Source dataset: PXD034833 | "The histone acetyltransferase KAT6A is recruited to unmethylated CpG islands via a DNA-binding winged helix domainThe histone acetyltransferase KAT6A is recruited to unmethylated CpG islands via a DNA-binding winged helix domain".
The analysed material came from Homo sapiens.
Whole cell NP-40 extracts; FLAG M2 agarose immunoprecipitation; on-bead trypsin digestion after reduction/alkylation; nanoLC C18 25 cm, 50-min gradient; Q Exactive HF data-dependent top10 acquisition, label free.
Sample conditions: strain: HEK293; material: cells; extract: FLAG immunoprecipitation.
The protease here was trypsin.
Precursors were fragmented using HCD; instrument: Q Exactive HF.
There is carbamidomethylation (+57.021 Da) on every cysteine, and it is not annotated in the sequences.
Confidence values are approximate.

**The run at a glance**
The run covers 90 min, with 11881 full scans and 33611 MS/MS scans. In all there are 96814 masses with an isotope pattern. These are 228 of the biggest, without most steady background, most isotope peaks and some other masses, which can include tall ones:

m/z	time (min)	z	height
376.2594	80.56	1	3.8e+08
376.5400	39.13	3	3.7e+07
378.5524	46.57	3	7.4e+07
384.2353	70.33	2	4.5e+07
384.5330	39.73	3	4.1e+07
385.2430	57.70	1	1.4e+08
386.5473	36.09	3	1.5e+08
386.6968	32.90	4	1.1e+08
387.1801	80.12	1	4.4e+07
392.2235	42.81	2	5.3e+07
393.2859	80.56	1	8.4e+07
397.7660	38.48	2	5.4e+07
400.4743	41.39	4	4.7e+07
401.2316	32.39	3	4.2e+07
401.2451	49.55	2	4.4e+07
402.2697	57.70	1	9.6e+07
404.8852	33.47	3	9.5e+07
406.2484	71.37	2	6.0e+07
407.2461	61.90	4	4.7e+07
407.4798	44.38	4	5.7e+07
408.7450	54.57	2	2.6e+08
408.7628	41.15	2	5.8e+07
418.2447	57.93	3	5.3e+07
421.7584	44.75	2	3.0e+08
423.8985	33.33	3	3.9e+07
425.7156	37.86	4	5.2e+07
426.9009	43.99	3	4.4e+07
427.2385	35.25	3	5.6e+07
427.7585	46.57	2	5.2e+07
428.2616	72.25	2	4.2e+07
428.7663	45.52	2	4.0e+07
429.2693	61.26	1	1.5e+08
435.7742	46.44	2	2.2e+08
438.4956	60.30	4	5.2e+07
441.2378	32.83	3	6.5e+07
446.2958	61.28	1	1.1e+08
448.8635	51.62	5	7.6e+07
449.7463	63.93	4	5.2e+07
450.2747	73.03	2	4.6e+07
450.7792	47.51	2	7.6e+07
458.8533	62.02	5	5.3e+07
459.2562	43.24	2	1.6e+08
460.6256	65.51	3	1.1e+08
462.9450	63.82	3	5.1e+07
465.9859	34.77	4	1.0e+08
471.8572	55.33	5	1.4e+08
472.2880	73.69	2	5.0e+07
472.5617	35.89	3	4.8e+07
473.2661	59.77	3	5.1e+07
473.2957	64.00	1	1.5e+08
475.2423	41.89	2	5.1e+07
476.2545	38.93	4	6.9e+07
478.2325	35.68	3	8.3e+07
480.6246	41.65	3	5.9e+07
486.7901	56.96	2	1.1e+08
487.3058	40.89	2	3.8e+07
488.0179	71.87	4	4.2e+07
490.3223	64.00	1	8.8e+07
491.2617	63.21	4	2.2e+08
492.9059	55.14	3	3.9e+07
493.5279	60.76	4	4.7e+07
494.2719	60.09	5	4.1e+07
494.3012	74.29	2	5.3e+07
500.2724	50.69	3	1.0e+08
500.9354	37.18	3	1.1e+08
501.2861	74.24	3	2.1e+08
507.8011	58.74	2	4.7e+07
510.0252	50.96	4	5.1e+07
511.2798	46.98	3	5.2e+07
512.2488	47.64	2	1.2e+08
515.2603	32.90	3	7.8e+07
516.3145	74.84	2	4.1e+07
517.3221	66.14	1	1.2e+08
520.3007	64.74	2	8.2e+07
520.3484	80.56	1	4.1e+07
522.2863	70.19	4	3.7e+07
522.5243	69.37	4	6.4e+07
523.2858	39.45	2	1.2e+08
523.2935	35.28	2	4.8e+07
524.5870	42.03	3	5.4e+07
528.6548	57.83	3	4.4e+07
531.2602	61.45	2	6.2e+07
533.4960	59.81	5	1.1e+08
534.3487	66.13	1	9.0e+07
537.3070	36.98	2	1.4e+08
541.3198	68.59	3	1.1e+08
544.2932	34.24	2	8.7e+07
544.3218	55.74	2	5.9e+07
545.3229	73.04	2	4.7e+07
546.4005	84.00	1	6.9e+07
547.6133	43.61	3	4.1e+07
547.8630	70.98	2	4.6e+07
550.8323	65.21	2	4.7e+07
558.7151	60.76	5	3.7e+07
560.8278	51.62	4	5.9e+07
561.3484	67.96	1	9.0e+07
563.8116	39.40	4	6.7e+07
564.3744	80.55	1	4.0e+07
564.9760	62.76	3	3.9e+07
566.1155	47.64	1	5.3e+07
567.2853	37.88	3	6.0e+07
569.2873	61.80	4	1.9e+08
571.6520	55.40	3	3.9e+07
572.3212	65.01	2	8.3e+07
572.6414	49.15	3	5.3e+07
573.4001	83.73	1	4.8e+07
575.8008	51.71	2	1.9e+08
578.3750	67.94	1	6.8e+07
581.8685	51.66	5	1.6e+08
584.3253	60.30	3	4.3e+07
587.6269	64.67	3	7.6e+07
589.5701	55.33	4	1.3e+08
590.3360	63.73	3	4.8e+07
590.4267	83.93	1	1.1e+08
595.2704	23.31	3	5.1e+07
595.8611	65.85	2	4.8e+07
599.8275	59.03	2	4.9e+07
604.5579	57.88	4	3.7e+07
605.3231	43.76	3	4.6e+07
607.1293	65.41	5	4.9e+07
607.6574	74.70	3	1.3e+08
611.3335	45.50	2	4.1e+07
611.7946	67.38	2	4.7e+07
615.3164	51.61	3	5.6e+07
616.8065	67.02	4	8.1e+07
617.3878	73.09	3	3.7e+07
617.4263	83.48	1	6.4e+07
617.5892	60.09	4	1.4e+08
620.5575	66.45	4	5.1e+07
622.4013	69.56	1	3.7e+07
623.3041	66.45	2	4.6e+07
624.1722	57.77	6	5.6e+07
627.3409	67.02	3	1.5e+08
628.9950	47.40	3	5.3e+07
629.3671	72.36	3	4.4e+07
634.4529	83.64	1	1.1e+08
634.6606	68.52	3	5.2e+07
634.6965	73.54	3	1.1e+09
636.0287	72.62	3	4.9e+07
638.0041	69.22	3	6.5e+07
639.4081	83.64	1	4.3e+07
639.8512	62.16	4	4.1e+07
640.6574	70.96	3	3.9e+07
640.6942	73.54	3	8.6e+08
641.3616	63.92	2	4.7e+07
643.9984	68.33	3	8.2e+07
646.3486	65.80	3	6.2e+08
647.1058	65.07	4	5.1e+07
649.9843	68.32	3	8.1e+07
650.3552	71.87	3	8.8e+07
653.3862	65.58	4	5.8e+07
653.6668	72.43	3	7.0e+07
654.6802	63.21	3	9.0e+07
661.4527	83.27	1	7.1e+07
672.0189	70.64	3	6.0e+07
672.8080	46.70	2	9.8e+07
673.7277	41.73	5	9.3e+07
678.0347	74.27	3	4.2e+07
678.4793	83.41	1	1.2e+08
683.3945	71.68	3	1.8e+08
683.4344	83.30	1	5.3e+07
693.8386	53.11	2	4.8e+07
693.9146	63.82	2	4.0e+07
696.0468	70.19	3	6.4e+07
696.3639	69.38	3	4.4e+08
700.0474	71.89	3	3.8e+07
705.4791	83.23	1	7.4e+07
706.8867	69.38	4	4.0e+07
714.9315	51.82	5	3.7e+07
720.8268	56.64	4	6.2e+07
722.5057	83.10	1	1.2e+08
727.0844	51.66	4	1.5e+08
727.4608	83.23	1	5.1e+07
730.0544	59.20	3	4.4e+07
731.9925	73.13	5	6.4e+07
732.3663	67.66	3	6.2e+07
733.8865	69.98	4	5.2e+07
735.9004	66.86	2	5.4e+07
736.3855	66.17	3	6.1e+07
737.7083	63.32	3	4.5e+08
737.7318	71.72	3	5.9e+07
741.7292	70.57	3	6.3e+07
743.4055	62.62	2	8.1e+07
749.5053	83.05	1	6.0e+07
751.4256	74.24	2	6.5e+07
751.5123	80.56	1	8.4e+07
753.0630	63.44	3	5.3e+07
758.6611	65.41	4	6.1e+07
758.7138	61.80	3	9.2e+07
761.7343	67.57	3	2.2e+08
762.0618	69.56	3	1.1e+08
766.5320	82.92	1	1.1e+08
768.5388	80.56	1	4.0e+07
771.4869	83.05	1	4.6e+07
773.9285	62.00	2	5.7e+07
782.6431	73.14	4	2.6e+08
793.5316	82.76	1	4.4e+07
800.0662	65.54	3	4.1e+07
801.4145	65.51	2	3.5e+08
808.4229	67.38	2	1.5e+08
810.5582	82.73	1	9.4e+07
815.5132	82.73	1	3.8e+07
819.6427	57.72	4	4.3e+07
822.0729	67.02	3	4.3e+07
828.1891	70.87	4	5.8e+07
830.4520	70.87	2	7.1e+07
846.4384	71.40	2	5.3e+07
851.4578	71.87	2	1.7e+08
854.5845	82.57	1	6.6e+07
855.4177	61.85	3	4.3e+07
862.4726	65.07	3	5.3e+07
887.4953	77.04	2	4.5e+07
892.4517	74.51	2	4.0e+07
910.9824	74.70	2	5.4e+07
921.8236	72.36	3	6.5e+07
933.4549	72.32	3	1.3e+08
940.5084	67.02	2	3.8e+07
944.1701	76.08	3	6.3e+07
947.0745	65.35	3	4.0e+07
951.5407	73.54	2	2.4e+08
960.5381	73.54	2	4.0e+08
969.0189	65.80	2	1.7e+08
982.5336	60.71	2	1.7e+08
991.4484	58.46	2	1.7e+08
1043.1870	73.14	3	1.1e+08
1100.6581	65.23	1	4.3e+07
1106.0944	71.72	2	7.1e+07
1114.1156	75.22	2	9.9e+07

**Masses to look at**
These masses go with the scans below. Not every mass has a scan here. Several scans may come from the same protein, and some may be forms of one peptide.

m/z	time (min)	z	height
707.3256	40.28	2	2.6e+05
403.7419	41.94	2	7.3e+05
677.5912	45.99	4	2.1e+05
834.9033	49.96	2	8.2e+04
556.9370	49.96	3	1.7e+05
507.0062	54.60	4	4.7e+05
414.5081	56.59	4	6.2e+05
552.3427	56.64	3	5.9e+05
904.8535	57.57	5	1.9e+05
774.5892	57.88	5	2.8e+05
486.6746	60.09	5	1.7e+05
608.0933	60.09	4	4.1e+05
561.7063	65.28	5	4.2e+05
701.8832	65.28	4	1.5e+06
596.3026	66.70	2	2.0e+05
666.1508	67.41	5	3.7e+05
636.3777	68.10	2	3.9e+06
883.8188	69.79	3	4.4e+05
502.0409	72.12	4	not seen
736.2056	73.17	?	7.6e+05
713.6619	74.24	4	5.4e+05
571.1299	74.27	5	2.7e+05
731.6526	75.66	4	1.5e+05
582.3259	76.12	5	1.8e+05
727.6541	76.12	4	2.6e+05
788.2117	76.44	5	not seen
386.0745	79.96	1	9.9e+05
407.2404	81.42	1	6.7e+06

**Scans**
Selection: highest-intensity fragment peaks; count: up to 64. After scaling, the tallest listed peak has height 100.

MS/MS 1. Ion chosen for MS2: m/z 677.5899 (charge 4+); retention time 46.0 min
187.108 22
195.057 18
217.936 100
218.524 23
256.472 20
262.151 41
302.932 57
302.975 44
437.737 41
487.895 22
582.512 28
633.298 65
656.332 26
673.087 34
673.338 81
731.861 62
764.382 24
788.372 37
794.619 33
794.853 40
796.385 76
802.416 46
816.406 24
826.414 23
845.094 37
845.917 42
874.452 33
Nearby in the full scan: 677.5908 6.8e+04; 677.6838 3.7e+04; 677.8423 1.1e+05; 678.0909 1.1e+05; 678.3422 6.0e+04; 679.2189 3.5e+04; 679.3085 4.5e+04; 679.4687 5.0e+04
Possible peptides: {"SSENKLETKVETQTEELKQNESR": "fairly confident"}
Protein: Nipped-B-like protein (NIPBL, Q6KC79)
Marked peaks:
mz,ion
673.338,precursor-NH3^4
796.385,y13^2
633.298,y5
731.861,y12^2
845.917,y14^2
262.151,y2
437.737,y7^2
788.372,b7
845.094,b22^3
673.087,precursor-H2O^4

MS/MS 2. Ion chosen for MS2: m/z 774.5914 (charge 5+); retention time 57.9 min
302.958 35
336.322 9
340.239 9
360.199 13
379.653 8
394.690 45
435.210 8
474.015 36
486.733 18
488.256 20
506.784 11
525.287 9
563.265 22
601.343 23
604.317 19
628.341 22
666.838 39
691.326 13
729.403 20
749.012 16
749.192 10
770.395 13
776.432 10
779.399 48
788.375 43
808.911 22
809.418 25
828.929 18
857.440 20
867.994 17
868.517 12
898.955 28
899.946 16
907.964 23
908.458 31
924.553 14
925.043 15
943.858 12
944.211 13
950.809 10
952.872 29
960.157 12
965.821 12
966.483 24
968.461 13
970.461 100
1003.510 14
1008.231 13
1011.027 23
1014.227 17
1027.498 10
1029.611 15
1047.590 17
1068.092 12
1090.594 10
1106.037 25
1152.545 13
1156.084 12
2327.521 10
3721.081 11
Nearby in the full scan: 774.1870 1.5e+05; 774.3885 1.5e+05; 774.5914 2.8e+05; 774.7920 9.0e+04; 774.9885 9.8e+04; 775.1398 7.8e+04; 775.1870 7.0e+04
Possible peptides: {"KMSLGGGRPYTPSPQVGTIPERPGWSGTPSPQGAEMR as its M+2 isotope": "fairly confident"}
Protein: Serine/threonine-protein kinase ULK1 (ULK1, O75385)
Marked peaks:
mz,ion
970.461,y18^2
779.399,b15^2
394.690,y7^2
788.375,y7
666.838,b13^2
908.458,b18^2 13C
898.955,b18-H2O^2
1106.037,y21^2
907.964,b18^2
563.265,y5
857.440,b17^2
828.929,b16^2
486.733,y9^2
770.395,b8-NH3
691.326,y6
965.821,b28^3
1027.498,y29^3
435.210,y3

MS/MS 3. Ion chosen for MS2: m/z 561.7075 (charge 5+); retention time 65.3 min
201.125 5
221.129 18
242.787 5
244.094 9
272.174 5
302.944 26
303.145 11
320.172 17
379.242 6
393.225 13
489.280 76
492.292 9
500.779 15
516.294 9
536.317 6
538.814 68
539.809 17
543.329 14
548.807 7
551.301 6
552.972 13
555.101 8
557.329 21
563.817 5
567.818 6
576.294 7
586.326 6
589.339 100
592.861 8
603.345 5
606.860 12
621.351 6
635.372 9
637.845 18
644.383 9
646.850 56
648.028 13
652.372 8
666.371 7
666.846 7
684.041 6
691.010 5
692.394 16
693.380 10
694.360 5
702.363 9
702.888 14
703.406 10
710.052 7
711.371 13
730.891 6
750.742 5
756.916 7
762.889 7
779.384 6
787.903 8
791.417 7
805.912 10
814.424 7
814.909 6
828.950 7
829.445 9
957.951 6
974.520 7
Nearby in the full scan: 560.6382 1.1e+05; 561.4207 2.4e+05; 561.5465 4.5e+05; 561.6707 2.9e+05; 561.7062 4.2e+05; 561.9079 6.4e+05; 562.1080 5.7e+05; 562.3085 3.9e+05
Possible peptides: {"YRPVKLNEIVGNEDTVSRLEVFAR": "confident"}
Protein: Replication factor C subunit 2 (RFC2, P35250)
Marked peaks:
mz,ion
589.339,y10^2
489.280,y8^2
538.814,y9^2
646.850,y11^2
557.329,b9^2
637.845,y11-H2O^2
320.172,b2
692.394,b12^2
500.779,b8^2
393.225,y3
711.371,y12^2
606.860,b10^2
303.145,b2-NH3
805.912,b14-NH3^2
516.294,b4
635.372,b11^2
492.292,y4
644.383,b5
702.363,y12-H2O^2
244.094,int. NE
787.903,y14-H2O^2
756.916,b13^2
548.807,b9-NH3^2
814.424,b14^2
379.242,b6^2
201.125,int. TV

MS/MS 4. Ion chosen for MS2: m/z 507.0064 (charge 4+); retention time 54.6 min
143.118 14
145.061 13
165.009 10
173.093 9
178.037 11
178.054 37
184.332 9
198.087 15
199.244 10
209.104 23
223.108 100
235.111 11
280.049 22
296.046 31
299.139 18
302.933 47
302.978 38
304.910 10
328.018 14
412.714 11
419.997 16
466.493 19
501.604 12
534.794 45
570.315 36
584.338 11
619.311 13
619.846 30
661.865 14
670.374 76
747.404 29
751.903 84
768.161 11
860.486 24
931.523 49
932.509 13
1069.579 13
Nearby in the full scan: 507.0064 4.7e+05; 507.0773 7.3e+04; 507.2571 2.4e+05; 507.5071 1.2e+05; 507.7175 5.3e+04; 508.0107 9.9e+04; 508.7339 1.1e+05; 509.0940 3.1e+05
Possible peptides: {"GSQSYYTVAHAISERVEK": "confident"}
Protein: SWI/SNF-related matrix-associated actin-dependent regulator of chromatin subfamily A member 2 (SMARCA2, P51531)
Marked peaks:
mz,ion
751.903,y13^2
670.374,y12^2
931.523,y8
534.794,y9^2
570.315,y10^2
619.846,y11^2
747.404,y6
860.486,y7
209.104,int. AH
661.865,y12-NH3^2
145.061,b2
501.604,y13^3

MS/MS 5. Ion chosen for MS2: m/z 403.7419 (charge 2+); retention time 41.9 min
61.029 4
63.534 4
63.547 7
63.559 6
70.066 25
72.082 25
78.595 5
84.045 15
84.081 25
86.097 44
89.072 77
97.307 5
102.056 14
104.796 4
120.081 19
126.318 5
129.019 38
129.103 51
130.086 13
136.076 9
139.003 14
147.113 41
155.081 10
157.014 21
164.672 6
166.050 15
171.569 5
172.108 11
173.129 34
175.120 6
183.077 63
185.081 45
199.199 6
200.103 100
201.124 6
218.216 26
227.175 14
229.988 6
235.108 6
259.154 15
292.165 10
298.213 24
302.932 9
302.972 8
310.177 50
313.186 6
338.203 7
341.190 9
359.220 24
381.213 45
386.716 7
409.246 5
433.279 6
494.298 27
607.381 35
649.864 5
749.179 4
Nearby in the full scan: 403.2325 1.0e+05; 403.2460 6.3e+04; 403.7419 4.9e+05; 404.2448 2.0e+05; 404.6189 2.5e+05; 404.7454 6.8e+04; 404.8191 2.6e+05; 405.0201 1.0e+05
Possible peptides: {"AQILAYK": "confident"}
Protein: SWI/SNF-related matrix-associated actin-dependent regulator of chromatin subfamily A member 2 (SMARCA2, P51531) (or a close relative)
Marked peaks:
mz,ion
200.103,b2
183.077,b2-NH3
129.103,y1-H2O
310.177,y2
381.213,y3
86.097,L/I immonium
147.113,y1
607.381,y5
494.298,y4
84.081,K-NH3 immonium
298.213,int. ILA
84.045,Q-NH3 immonium
227.175,int. IL
130.086,y1-NH3
172.108,a2
292.165,y2-H2O
136.076,Y immonium
313.186,b3
235.108,int. AY
409.246,b4-NH3

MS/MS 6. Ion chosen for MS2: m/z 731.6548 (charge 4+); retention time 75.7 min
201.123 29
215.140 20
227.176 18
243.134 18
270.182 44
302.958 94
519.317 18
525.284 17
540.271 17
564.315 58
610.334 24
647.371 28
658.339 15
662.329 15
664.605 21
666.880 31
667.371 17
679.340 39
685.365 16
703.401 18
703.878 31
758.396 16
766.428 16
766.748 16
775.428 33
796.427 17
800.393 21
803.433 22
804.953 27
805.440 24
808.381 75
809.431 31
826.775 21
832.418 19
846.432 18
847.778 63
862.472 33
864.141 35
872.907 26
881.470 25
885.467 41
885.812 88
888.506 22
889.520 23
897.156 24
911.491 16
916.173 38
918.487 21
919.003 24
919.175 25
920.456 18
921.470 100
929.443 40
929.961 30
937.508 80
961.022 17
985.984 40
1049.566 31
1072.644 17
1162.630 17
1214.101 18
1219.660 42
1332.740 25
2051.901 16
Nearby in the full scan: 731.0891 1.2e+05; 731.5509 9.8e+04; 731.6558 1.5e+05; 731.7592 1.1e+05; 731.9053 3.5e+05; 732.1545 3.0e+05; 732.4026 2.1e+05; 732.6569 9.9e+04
Possible peptides: {"IGVLDEGKM[+15.9949]KLDYILGLKIEDFLER": "confident"}
Protein: Small ribosomal subunit protein uS4 (RPS9, P46781)
Marked peaks:
mz,ion
921.470,y7
937.508,y24^3
808.381,y6
847.778,y21^3
564.315,y4
270.182,b3
1219.660,y10
885.467,y22^3
679.340,y5
862.472,y14^2
1049.566,y8
666.880,y11^2
809.431,y20^3
804.953,y13^2
1332.740,y11
881.470,b16^2
610.334,y10^2
919.003,y15^2
918.487,y23^3
215.140,int. IE-CO
243.134,int. IE
227.176,int. IL
1162.630,y9
796.427,b14^2
525.284,y8^2
766.428,y19^3
658.339,b12^2

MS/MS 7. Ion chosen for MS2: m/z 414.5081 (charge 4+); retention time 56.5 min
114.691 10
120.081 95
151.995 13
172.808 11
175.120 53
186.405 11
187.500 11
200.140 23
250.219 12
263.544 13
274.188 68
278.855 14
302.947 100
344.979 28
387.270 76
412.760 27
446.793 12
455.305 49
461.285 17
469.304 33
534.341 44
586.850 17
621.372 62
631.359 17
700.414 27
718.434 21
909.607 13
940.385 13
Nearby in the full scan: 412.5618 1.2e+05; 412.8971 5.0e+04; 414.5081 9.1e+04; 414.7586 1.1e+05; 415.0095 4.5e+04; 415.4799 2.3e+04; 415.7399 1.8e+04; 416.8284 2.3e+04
Possible peptides: {"VRKQVVNIPSFIVR": "confident"}
Protein: Small ribosomal subunit protein uS4 (RPS9, P46781)
Marked peaks:
mz,ion
120.081,F immonium
387.270,y3
274.188,y2
621.372,y5
175.120,y1
534.341,y4
469.304,b8^2
700.414,y12^2
412.760,b7^2
718.434,y6
461.285,b12^3

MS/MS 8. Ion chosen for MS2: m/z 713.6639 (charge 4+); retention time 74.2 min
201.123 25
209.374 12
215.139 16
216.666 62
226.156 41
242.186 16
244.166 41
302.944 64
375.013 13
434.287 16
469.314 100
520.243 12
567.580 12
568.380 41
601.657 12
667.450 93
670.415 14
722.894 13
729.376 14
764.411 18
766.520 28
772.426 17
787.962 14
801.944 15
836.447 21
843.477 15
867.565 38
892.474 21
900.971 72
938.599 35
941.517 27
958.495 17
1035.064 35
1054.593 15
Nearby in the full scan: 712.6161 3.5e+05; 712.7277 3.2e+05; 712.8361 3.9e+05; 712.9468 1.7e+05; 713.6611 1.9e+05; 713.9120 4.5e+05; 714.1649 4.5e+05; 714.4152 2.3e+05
Possible peptides: {"SILKLDGDVLM[+15.9949]KDVQEIATVVVPKPK": "confident"}
Protein: Protein LLP homolog (LLPH, Q9BRT6)
Marked peaks:
mz,ion
469.314,y4
667.450,y6
900.971,b16^2
226.156,y2-H2O
244.166,y2
568.380,y5
867.565,y8
938.599,y9
766.520,y7
941.517,b9
201.123,b2
836.447,b15^2
772.426,b14^2
434.287,y8^2
242.186,int. LK
1054.593,y19-NH3^2
670.415,b6
722.894,b13^2

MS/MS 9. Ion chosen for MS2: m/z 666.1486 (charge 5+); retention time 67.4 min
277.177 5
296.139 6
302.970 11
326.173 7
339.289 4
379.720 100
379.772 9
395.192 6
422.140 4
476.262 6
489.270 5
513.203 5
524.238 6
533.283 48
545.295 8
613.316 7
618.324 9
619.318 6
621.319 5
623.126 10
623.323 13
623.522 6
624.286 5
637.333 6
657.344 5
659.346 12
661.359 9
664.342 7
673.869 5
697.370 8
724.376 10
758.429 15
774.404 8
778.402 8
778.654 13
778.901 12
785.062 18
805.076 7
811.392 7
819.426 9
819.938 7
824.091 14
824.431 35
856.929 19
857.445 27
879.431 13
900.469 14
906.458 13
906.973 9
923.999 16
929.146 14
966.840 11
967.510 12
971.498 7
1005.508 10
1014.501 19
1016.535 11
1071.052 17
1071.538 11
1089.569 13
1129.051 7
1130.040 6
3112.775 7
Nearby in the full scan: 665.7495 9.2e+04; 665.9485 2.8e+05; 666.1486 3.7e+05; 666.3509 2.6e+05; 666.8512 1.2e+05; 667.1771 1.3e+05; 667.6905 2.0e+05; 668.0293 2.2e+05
Possible peptides: {"TLPDLSEVGPFHGQPLGPGLRPGEDPKGPFGR as its M+2 isotope": "fairly confident"}
Protein: Serine/threonine-protein kinase ULK1 (ULK1, O75385)
Marked peaks:
mz,ion
379.720,y7^2
533.283,y5
824.431,y24^3 13C
923.999,y18^2
758.429,y7
824.091,y24^3
929.146,y27^3
1016.535,y20^2
966.840,y28^3
326.173,int. LPD
805.076,y23^3
476.262,y4

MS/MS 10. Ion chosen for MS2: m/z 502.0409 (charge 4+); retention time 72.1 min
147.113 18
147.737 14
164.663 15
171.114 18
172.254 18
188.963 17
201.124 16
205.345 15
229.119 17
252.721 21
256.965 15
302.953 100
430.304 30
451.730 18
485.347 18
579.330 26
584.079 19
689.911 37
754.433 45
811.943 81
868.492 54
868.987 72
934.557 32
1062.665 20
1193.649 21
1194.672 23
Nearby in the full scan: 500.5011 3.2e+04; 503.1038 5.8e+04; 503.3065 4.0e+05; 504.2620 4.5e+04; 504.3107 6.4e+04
Possible peptides: {"IGVLDEGKMKLDYILGLK": "confident"}
Protein: Small ribosomal subunit protein uS4 (RPS9, P46781)
Marked peaks:
mz,ion
811.943,y14^2
868.987,y15^2 13C
868.492,y15^2
754.433,y13^2
689.911,y12^2
934.557,y8
430.304,y4
579.330,y15^3
1062.665,y9
147.113,y1
171.114,b2
229.119,int. LD
201.124,int. LD-CO

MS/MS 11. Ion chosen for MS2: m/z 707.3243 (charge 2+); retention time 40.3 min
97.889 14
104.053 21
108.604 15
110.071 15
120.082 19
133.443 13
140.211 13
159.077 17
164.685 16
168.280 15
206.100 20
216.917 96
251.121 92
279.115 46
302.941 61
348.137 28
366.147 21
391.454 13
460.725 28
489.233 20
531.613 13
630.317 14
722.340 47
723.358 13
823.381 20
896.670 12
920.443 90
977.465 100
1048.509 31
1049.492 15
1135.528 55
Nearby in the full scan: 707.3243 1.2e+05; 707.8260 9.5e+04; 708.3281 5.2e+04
Possible peptides: {"MFSAGPTGSASSSAR": "fairly confident"}
Protein: Serine/threonine-protein kinase ULK1 (ULK1, O75385)
Marked peaks:
mz,ion
977.465,y11
251.121,a2
920.443,y10
1135.528,y13
722.340,y8
279.115,b2
1048.509,y12
348.137,b3-H2O
460.725,y10^2
366.147,b3
104.053,M immonium
823.381,y9
489.233,y11^2
120.082,F immonium
159.077,int. SA

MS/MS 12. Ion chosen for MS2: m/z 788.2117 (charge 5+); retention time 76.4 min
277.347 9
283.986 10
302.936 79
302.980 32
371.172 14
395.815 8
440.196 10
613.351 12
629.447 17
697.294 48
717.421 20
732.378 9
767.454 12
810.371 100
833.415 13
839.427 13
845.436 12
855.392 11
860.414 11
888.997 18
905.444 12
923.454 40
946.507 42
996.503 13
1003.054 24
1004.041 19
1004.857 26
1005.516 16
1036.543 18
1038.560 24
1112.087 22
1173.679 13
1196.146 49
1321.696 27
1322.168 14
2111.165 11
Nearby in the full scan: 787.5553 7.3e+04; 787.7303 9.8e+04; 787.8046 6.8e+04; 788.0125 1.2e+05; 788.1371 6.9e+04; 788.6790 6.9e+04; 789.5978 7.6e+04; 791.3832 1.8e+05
Possible peptides: {"SHNTDAALLPCISYPAFALDDEVLFSQTLDKVVRK as its M+3 isotope": "fairly confident"}
Protein: Phosphorylase b kinase regulatory subunit beta (PHKB, Q93100)
Marked peaks:
mz,ion
810.371,b8
1196.146,y21^2
697.294,b7
946.507,y16^2
923.454,b9
1038.560,y18^2
1003.054,y17^2
1112.087,y19^2
717.421,y12^2
888.997,y15^2
629.447,y5
371.172,int. LPC
1173.679,y10
905.444,b9-H2O
440.196,b4

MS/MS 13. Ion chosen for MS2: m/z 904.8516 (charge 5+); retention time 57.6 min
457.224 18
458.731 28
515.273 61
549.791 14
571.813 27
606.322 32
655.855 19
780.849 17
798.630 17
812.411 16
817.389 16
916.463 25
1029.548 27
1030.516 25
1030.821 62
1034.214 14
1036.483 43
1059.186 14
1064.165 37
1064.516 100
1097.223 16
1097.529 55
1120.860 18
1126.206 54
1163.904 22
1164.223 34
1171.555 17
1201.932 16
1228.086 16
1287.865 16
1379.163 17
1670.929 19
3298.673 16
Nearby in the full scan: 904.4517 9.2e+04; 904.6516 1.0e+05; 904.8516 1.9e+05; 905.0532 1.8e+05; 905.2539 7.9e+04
Possible peptides: {"FKHSSTEVLLSVTGEQYGRPISGQKEVHGMAQPSQNNYWK as its M+2 isotope": "tentative"}
Protein: Stromal cell-derived factor 2 (SDF2, Q99470), if the peptide is right
Marked peaks:
mz,ion
515.273,b9^2
1126.206,y30^3
1036.483,y8
1064.165,y28^3
606.322,b11-H2O^2
458.731,b8^2
571.813,b10^2
1029.548,b9
916.463,b8
1163.904,y31^3
655.855,b12-H2O^2
780.849,y13^2
1379.163,y24-H2O^2
817.389,b7

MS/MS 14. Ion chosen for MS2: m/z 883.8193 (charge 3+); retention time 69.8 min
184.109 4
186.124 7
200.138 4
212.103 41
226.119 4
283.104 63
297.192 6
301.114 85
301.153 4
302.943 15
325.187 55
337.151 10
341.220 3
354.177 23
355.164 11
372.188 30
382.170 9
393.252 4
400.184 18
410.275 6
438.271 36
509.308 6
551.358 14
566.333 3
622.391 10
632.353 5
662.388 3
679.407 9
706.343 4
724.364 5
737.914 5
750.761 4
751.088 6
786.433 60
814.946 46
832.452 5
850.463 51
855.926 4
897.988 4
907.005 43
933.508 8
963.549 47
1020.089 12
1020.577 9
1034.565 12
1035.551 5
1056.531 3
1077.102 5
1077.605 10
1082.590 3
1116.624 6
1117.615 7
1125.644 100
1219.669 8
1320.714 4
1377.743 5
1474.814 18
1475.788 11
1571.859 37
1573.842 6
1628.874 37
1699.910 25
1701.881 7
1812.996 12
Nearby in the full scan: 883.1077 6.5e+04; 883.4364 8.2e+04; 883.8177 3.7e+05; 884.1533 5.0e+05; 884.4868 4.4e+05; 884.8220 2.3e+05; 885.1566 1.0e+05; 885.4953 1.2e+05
Possible peptides: {"EGNVPNIIIAGPPGTGKTTSILCLAR": "confident"}
Protein: Replication factor C subunit 2 (RFC2, P35250)
Marked peaks:
mz,ion
1125.644,y22^2
301.114,b3
283.104,b3-H2O
786.433,y15^2
325.187,int. PNI
850.463,y17^2
963.549,y19^2
814.946,y16^2
907.005,y18^2
212.103,int. PN
1571.859,y15
1628.874,y16
438.271,int. PNII
372.188,a4
1699.910,y17
1474.814,y14
400.184,b4
551.358,int. PNIII
1034.565,y9
1812.996,y18
1020.089,y20^2
1077.605,y21^2 13C
622.391,int. PNIIIA
382.170,b4-H2O
1219.669,y11
933.508,y8
186.124,int. GK
1116.624,y22-H2O^2
1077.102,y21^2
632.353,y5
737.914,y14^2
724.364,b7
1377.743,y13
897.988,y18-H2O^2
706.343,b7-H2O
1320.714,y12
226.119,int. AGP
184.109,int. PN-CO
341.220,int. NII

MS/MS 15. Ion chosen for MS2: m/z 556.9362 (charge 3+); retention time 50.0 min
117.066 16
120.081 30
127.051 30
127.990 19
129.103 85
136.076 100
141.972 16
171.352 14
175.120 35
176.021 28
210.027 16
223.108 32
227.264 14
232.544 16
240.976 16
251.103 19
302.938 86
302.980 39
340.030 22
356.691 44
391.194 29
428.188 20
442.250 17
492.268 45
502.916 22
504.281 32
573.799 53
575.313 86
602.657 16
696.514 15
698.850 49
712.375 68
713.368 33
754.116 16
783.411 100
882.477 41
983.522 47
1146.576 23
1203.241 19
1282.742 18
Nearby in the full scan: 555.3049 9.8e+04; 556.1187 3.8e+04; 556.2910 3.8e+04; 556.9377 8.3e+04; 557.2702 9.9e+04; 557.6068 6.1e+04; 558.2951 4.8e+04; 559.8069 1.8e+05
Against scan 4, the neutral mass is about 356.21 Da lighter. Moved by the same mass, divided by the ion's charge: that scan's y6 to 391.194 (y3 here), y7 to 504.281 (y4 here), y8 to 575.313 (y5 here), y9^2 to 356.691 (y6^2 here), y12^2 to 492.268 (y9^2 here).
Possible peptides: {"GSQSYYTVAHAISER": "confident"}
Protein: SWI/SNF-related matrix-associated actin-dependent regulator of chromatin subfamily A member 2 (SMARCA2, P51531)
Marked peaks:
mz,ion
783.411,y7
136.076,Y immonium
575.313,y5
712.375,y6
573.799,y10^2
698.850,y12^2
983.522,y9
492.268,y9^2
356.691,y6^2
882.477,y8
175.120,y1
504.281,y4
223.108,int. SY-CO
127.051,b2-H2O
391.194,y3
1146.576,y10
251.103,int. SY
117.066,a2

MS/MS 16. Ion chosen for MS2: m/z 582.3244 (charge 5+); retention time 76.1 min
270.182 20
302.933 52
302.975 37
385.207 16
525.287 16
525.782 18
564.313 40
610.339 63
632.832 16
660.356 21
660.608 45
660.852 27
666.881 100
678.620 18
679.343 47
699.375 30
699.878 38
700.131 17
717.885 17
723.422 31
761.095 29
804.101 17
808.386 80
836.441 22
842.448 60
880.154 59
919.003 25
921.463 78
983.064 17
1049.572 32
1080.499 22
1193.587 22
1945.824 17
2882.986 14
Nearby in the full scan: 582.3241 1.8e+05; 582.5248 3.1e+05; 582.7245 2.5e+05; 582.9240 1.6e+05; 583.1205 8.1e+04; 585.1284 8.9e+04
Against scan 6, this peptide measures about 16.00 Da lighter. The peaks in common include that scan's y5, y6, y7, y8, y8^2, y10^2, y11^2 and y15^2. Shifted by that mass, divided by the ion's charge: that scan's y19^3 to 761.095, y20^3 to 804.101, y21^3 to 842.448.
Possible peptides: {"IGVLDEGKMKLDYILGLKIEDFLER": "confident"}
Protein: Small ribosomal subunit protein uS4 (RPS9, P46781)
Marked peaks:
mz,ion
666.881,y11^2
808.386,y6
921.463,y7
610.339,y10^2
842.448,y21^3
880.154,y22^3
679.343,y5
564.313,y4
1049.572,y8
723.422,y12^2
761.095,y19^3
919.003,y15^2
270.182,b3
804.101,y20^3
983.064,y16^2
525.287,y8^2
385.207,int. GVLD

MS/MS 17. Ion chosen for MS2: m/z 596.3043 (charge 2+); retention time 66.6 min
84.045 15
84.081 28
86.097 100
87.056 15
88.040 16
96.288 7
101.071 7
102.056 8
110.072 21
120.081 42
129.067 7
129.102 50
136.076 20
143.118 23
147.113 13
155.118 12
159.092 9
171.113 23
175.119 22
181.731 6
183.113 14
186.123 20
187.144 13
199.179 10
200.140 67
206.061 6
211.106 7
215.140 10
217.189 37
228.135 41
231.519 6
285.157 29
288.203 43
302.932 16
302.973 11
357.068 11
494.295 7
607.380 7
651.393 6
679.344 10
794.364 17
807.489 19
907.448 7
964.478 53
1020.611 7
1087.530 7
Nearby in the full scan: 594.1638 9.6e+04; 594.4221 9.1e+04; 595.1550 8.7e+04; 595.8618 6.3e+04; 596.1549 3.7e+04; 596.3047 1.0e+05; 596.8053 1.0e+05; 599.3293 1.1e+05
Possible peptides: {"NLGIDFEDIR": "confident"}
Protein: Aryl hydrocarbon receptor (AHR, P35869)
Marked peaks:
mz,ion
86.097,L/I immonium
200.140,a2
964.478,y8
288.203,y2
120.081,F immonium
228.135,b2
285.157,b3
143.118,int. LG-CO
171.113,int. LG
175.119,y1
794.364,y6
88.040,D immonium
84.045,E-H2O immonium
87.056,a1
679.344,y5
102.056,E immonium
211.106,b2-NH3
907.448,y7

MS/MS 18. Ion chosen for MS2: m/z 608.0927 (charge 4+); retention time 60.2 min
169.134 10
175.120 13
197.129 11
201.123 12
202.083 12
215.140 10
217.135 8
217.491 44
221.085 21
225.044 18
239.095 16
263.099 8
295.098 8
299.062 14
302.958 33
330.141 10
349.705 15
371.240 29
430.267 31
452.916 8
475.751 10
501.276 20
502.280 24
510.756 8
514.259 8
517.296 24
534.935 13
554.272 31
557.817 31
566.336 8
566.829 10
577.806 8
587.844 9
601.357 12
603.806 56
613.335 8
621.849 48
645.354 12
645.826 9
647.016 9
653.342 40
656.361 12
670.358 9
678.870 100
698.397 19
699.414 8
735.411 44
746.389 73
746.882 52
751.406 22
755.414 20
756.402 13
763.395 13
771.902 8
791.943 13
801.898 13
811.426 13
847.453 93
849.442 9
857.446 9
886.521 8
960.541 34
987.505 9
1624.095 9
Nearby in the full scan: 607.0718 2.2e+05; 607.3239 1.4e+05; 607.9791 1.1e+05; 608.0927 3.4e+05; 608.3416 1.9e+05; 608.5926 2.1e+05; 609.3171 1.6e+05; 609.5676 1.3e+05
Possible peptides: {"KKKEQMIDLQNLLTTQSPSVK": "confident"}
Protein: U3 small nucleolar RNA-associated protein 14 homolog A (UTP14A, Q9BVJ6)
Marked peaks:
mz,ion
678.870,b11^2
847.453,y8
621.849,b10^2
735.411,b12^2
960.541,y9
557.817,b9^2
430.267,y4
517.296,y5
501.276,b8^2
755.414,b6-H2O
756.402,b6-NH3
791.943,b13^2
645.354,y6
670.358,b11-NH3^2
613.335,b10-NH3^2
886.521,b7
452.916,b11^3

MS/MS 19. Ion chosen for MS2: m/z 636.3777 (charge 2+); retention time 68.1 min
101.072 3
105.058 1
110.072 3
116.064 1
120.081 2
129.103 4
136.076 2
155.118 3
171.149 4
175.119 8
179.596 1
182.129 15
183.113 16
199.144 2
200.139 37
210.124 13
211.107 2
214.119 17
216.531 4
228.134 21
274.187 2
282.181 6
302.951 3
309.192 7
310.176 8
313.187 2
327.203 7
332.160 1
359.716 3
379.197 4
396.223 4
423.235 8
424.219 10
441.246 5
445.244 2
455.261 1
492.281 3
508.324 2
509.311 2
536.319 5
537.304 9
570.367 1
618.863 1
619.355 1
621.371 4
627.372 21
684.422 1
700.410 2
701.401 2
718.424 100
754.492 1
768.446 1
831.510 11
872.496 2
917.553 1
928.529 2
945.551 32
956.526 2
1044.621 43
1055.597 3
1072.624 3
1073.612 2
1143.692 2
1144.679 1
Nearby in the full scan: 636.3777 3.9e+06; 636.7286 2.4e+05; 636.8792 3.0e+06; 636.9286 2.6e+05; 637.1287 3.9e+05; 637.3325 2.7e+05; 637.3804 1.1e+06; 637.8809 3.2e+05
Compared with scan 7, the neutral mass is about 383.26 Da lighter. The peaks in common include scan 7's y1, y2, y5 and y6.
Possible peptides: {"QVVNIPSFIVR": "confident"}
Protein: Small ribosomal subunit protein uS4 (RPS9, P46781)
Marked peaks:
mz,ion
718.424,y6
1044.621,y9
200.139,a2
945.551,y8
228.134,b2
627.372,precursor-H2O^2
214.119,int. VN
210.124,b2-H2O
831.510,y7
424.219,b4-NH3
537.304,b5-NH3
423.235,b4-H2O
310.176,b3-NH3
175.119,y1
327.203,b3
309.192,b3-H2O
536.319,b5-H2O
441.246,b4
621.371,y5
171.149,int. VV-CO
359.716,y6^2
101.072,a1
1143.692,y10
211.107,b2-NH3
445.244,int. IPSF
701.401,y6-NH3
274.187,y2
199.144,int. VV
313.187,int. VVN
700.410,y6-H2O
928.529,y8-NH3
120.081,F immonium
332.160,int. PSF

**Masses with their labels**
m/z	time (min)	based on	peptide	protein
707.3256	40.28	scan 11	MFSAGPTGSASSSAR	ULK1
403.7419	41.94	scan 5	AQILAYK	SMARCA2 (or a close relative)
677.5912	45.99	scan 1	SSENKLETKVETQTEELKQNESR	NIPBL
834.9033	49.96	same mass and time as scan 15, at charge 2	GSQSYYTVAHAISER	SMARCA2
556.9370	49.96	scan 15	GSQSYYTVAHAISER	SMARCA2
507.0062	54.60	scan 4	GSQSYYTVAHAISERVEK	SMARCA2
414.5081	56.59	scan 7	VRKQVVNIPSFIVR	RPS9
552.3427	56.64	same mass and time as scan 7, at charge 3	VRKQVVNIPSFIVR	RPS9
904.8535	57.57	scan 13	FKHSSTEVLLSVTGEQYGRPISGQKEVHGMAQPSQNNYWK as its M+2 isotope (uncertain)	SDF2, if the peptide is right
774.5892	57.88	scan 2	KMSLGGGRPYTPSPQVGTIPERPGWSGTPSPQGAEMR as its M+2 isotope	ULK1
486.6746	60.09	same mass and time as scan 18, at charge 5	KKKEQMIDLQNLLTTQSPSVK	UTP14A
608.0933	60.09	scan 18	KKKEQMIDLQNLLTTQSPSVK	UTP14A
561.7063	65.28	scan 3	YRPVKLNEIVGNEDTVSRLEVFAR	RFC2
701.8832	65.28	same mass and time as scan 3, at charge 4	YRPVKLNEIVGNEDTVSRLEVFAR	RFC2
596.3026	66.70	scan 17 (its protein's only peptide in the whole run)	NLGIDFEDIR	AHR (rests on one peptide)
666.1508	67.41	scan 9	TLPDLSEVGPFHGQPLGPGLRPGEDPKGPFGR as its M+2 isotope	ULK1
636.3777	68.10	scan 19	QVVNIPSFIVR	RPS9
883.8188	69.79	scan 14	EGNVPNIIIAGPPGTGKTTSILCLAR	RFC2
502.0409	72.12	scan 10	IGVLDEGKMKLDYILGLK	RPS9
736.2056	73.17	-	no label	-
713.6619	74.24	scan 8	SILKLDGDVLM[+15.9949]KDVQEIATVVVPKPK	LLPH
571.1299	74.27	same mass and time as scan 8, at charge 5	SILKLDGDVLM[+15.9949]KDVQEIATVVVPKPK	LLPH
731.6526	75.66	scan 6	IGVLDEGKM[+15.9949]KLDYILGLKIEDFLER	RPS9
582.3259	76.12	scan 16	IGVLDEGKMKLDYILGLKIEDFLER	RPS9
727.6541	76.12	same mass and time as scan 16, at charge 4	IGVLDEGKMKLDYILGLKIEDFLER	RPS9
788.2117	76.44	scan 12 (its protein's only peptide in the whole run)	SHNTDAALLPCISYPAFALDDEVLFSQTLDKVVRK as its M+3 isotope	PHKB (rests on one peptide)
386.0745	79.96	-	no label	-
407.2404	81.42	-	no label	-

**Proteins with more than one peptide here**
- Scans 2, 9 and 11: 3 peptides of Serine/threonine-protein kinase ULK1 (ULK1, O75385). These scans cover residues 493-529, 660-691 and 773-787 of its 1050 residues.
- Scans 3 and 14: 2 peptides of Replication factor C subunit 2 (RFC2, P35250). These scans cover residues 42-91 of its 354 residues.
- Scans 4, 5 and 15: 3 peptides of SWI/SNF-related matrix-associated actin-dependent regulator of chromatin subfamily A member 2 (SMARCA2, P51531). These scans cover residues 184-190 and 697-714 of its 1590 residues. 1 of the peptides could also come from a close relative.
- Scans 6, 7, 10, 16 and 19: 4 peptides of Small ribosomal subunit protein uS4 (RPS9, P46781). These scans cover residues 84-108 and 137-150 of its 194 residues.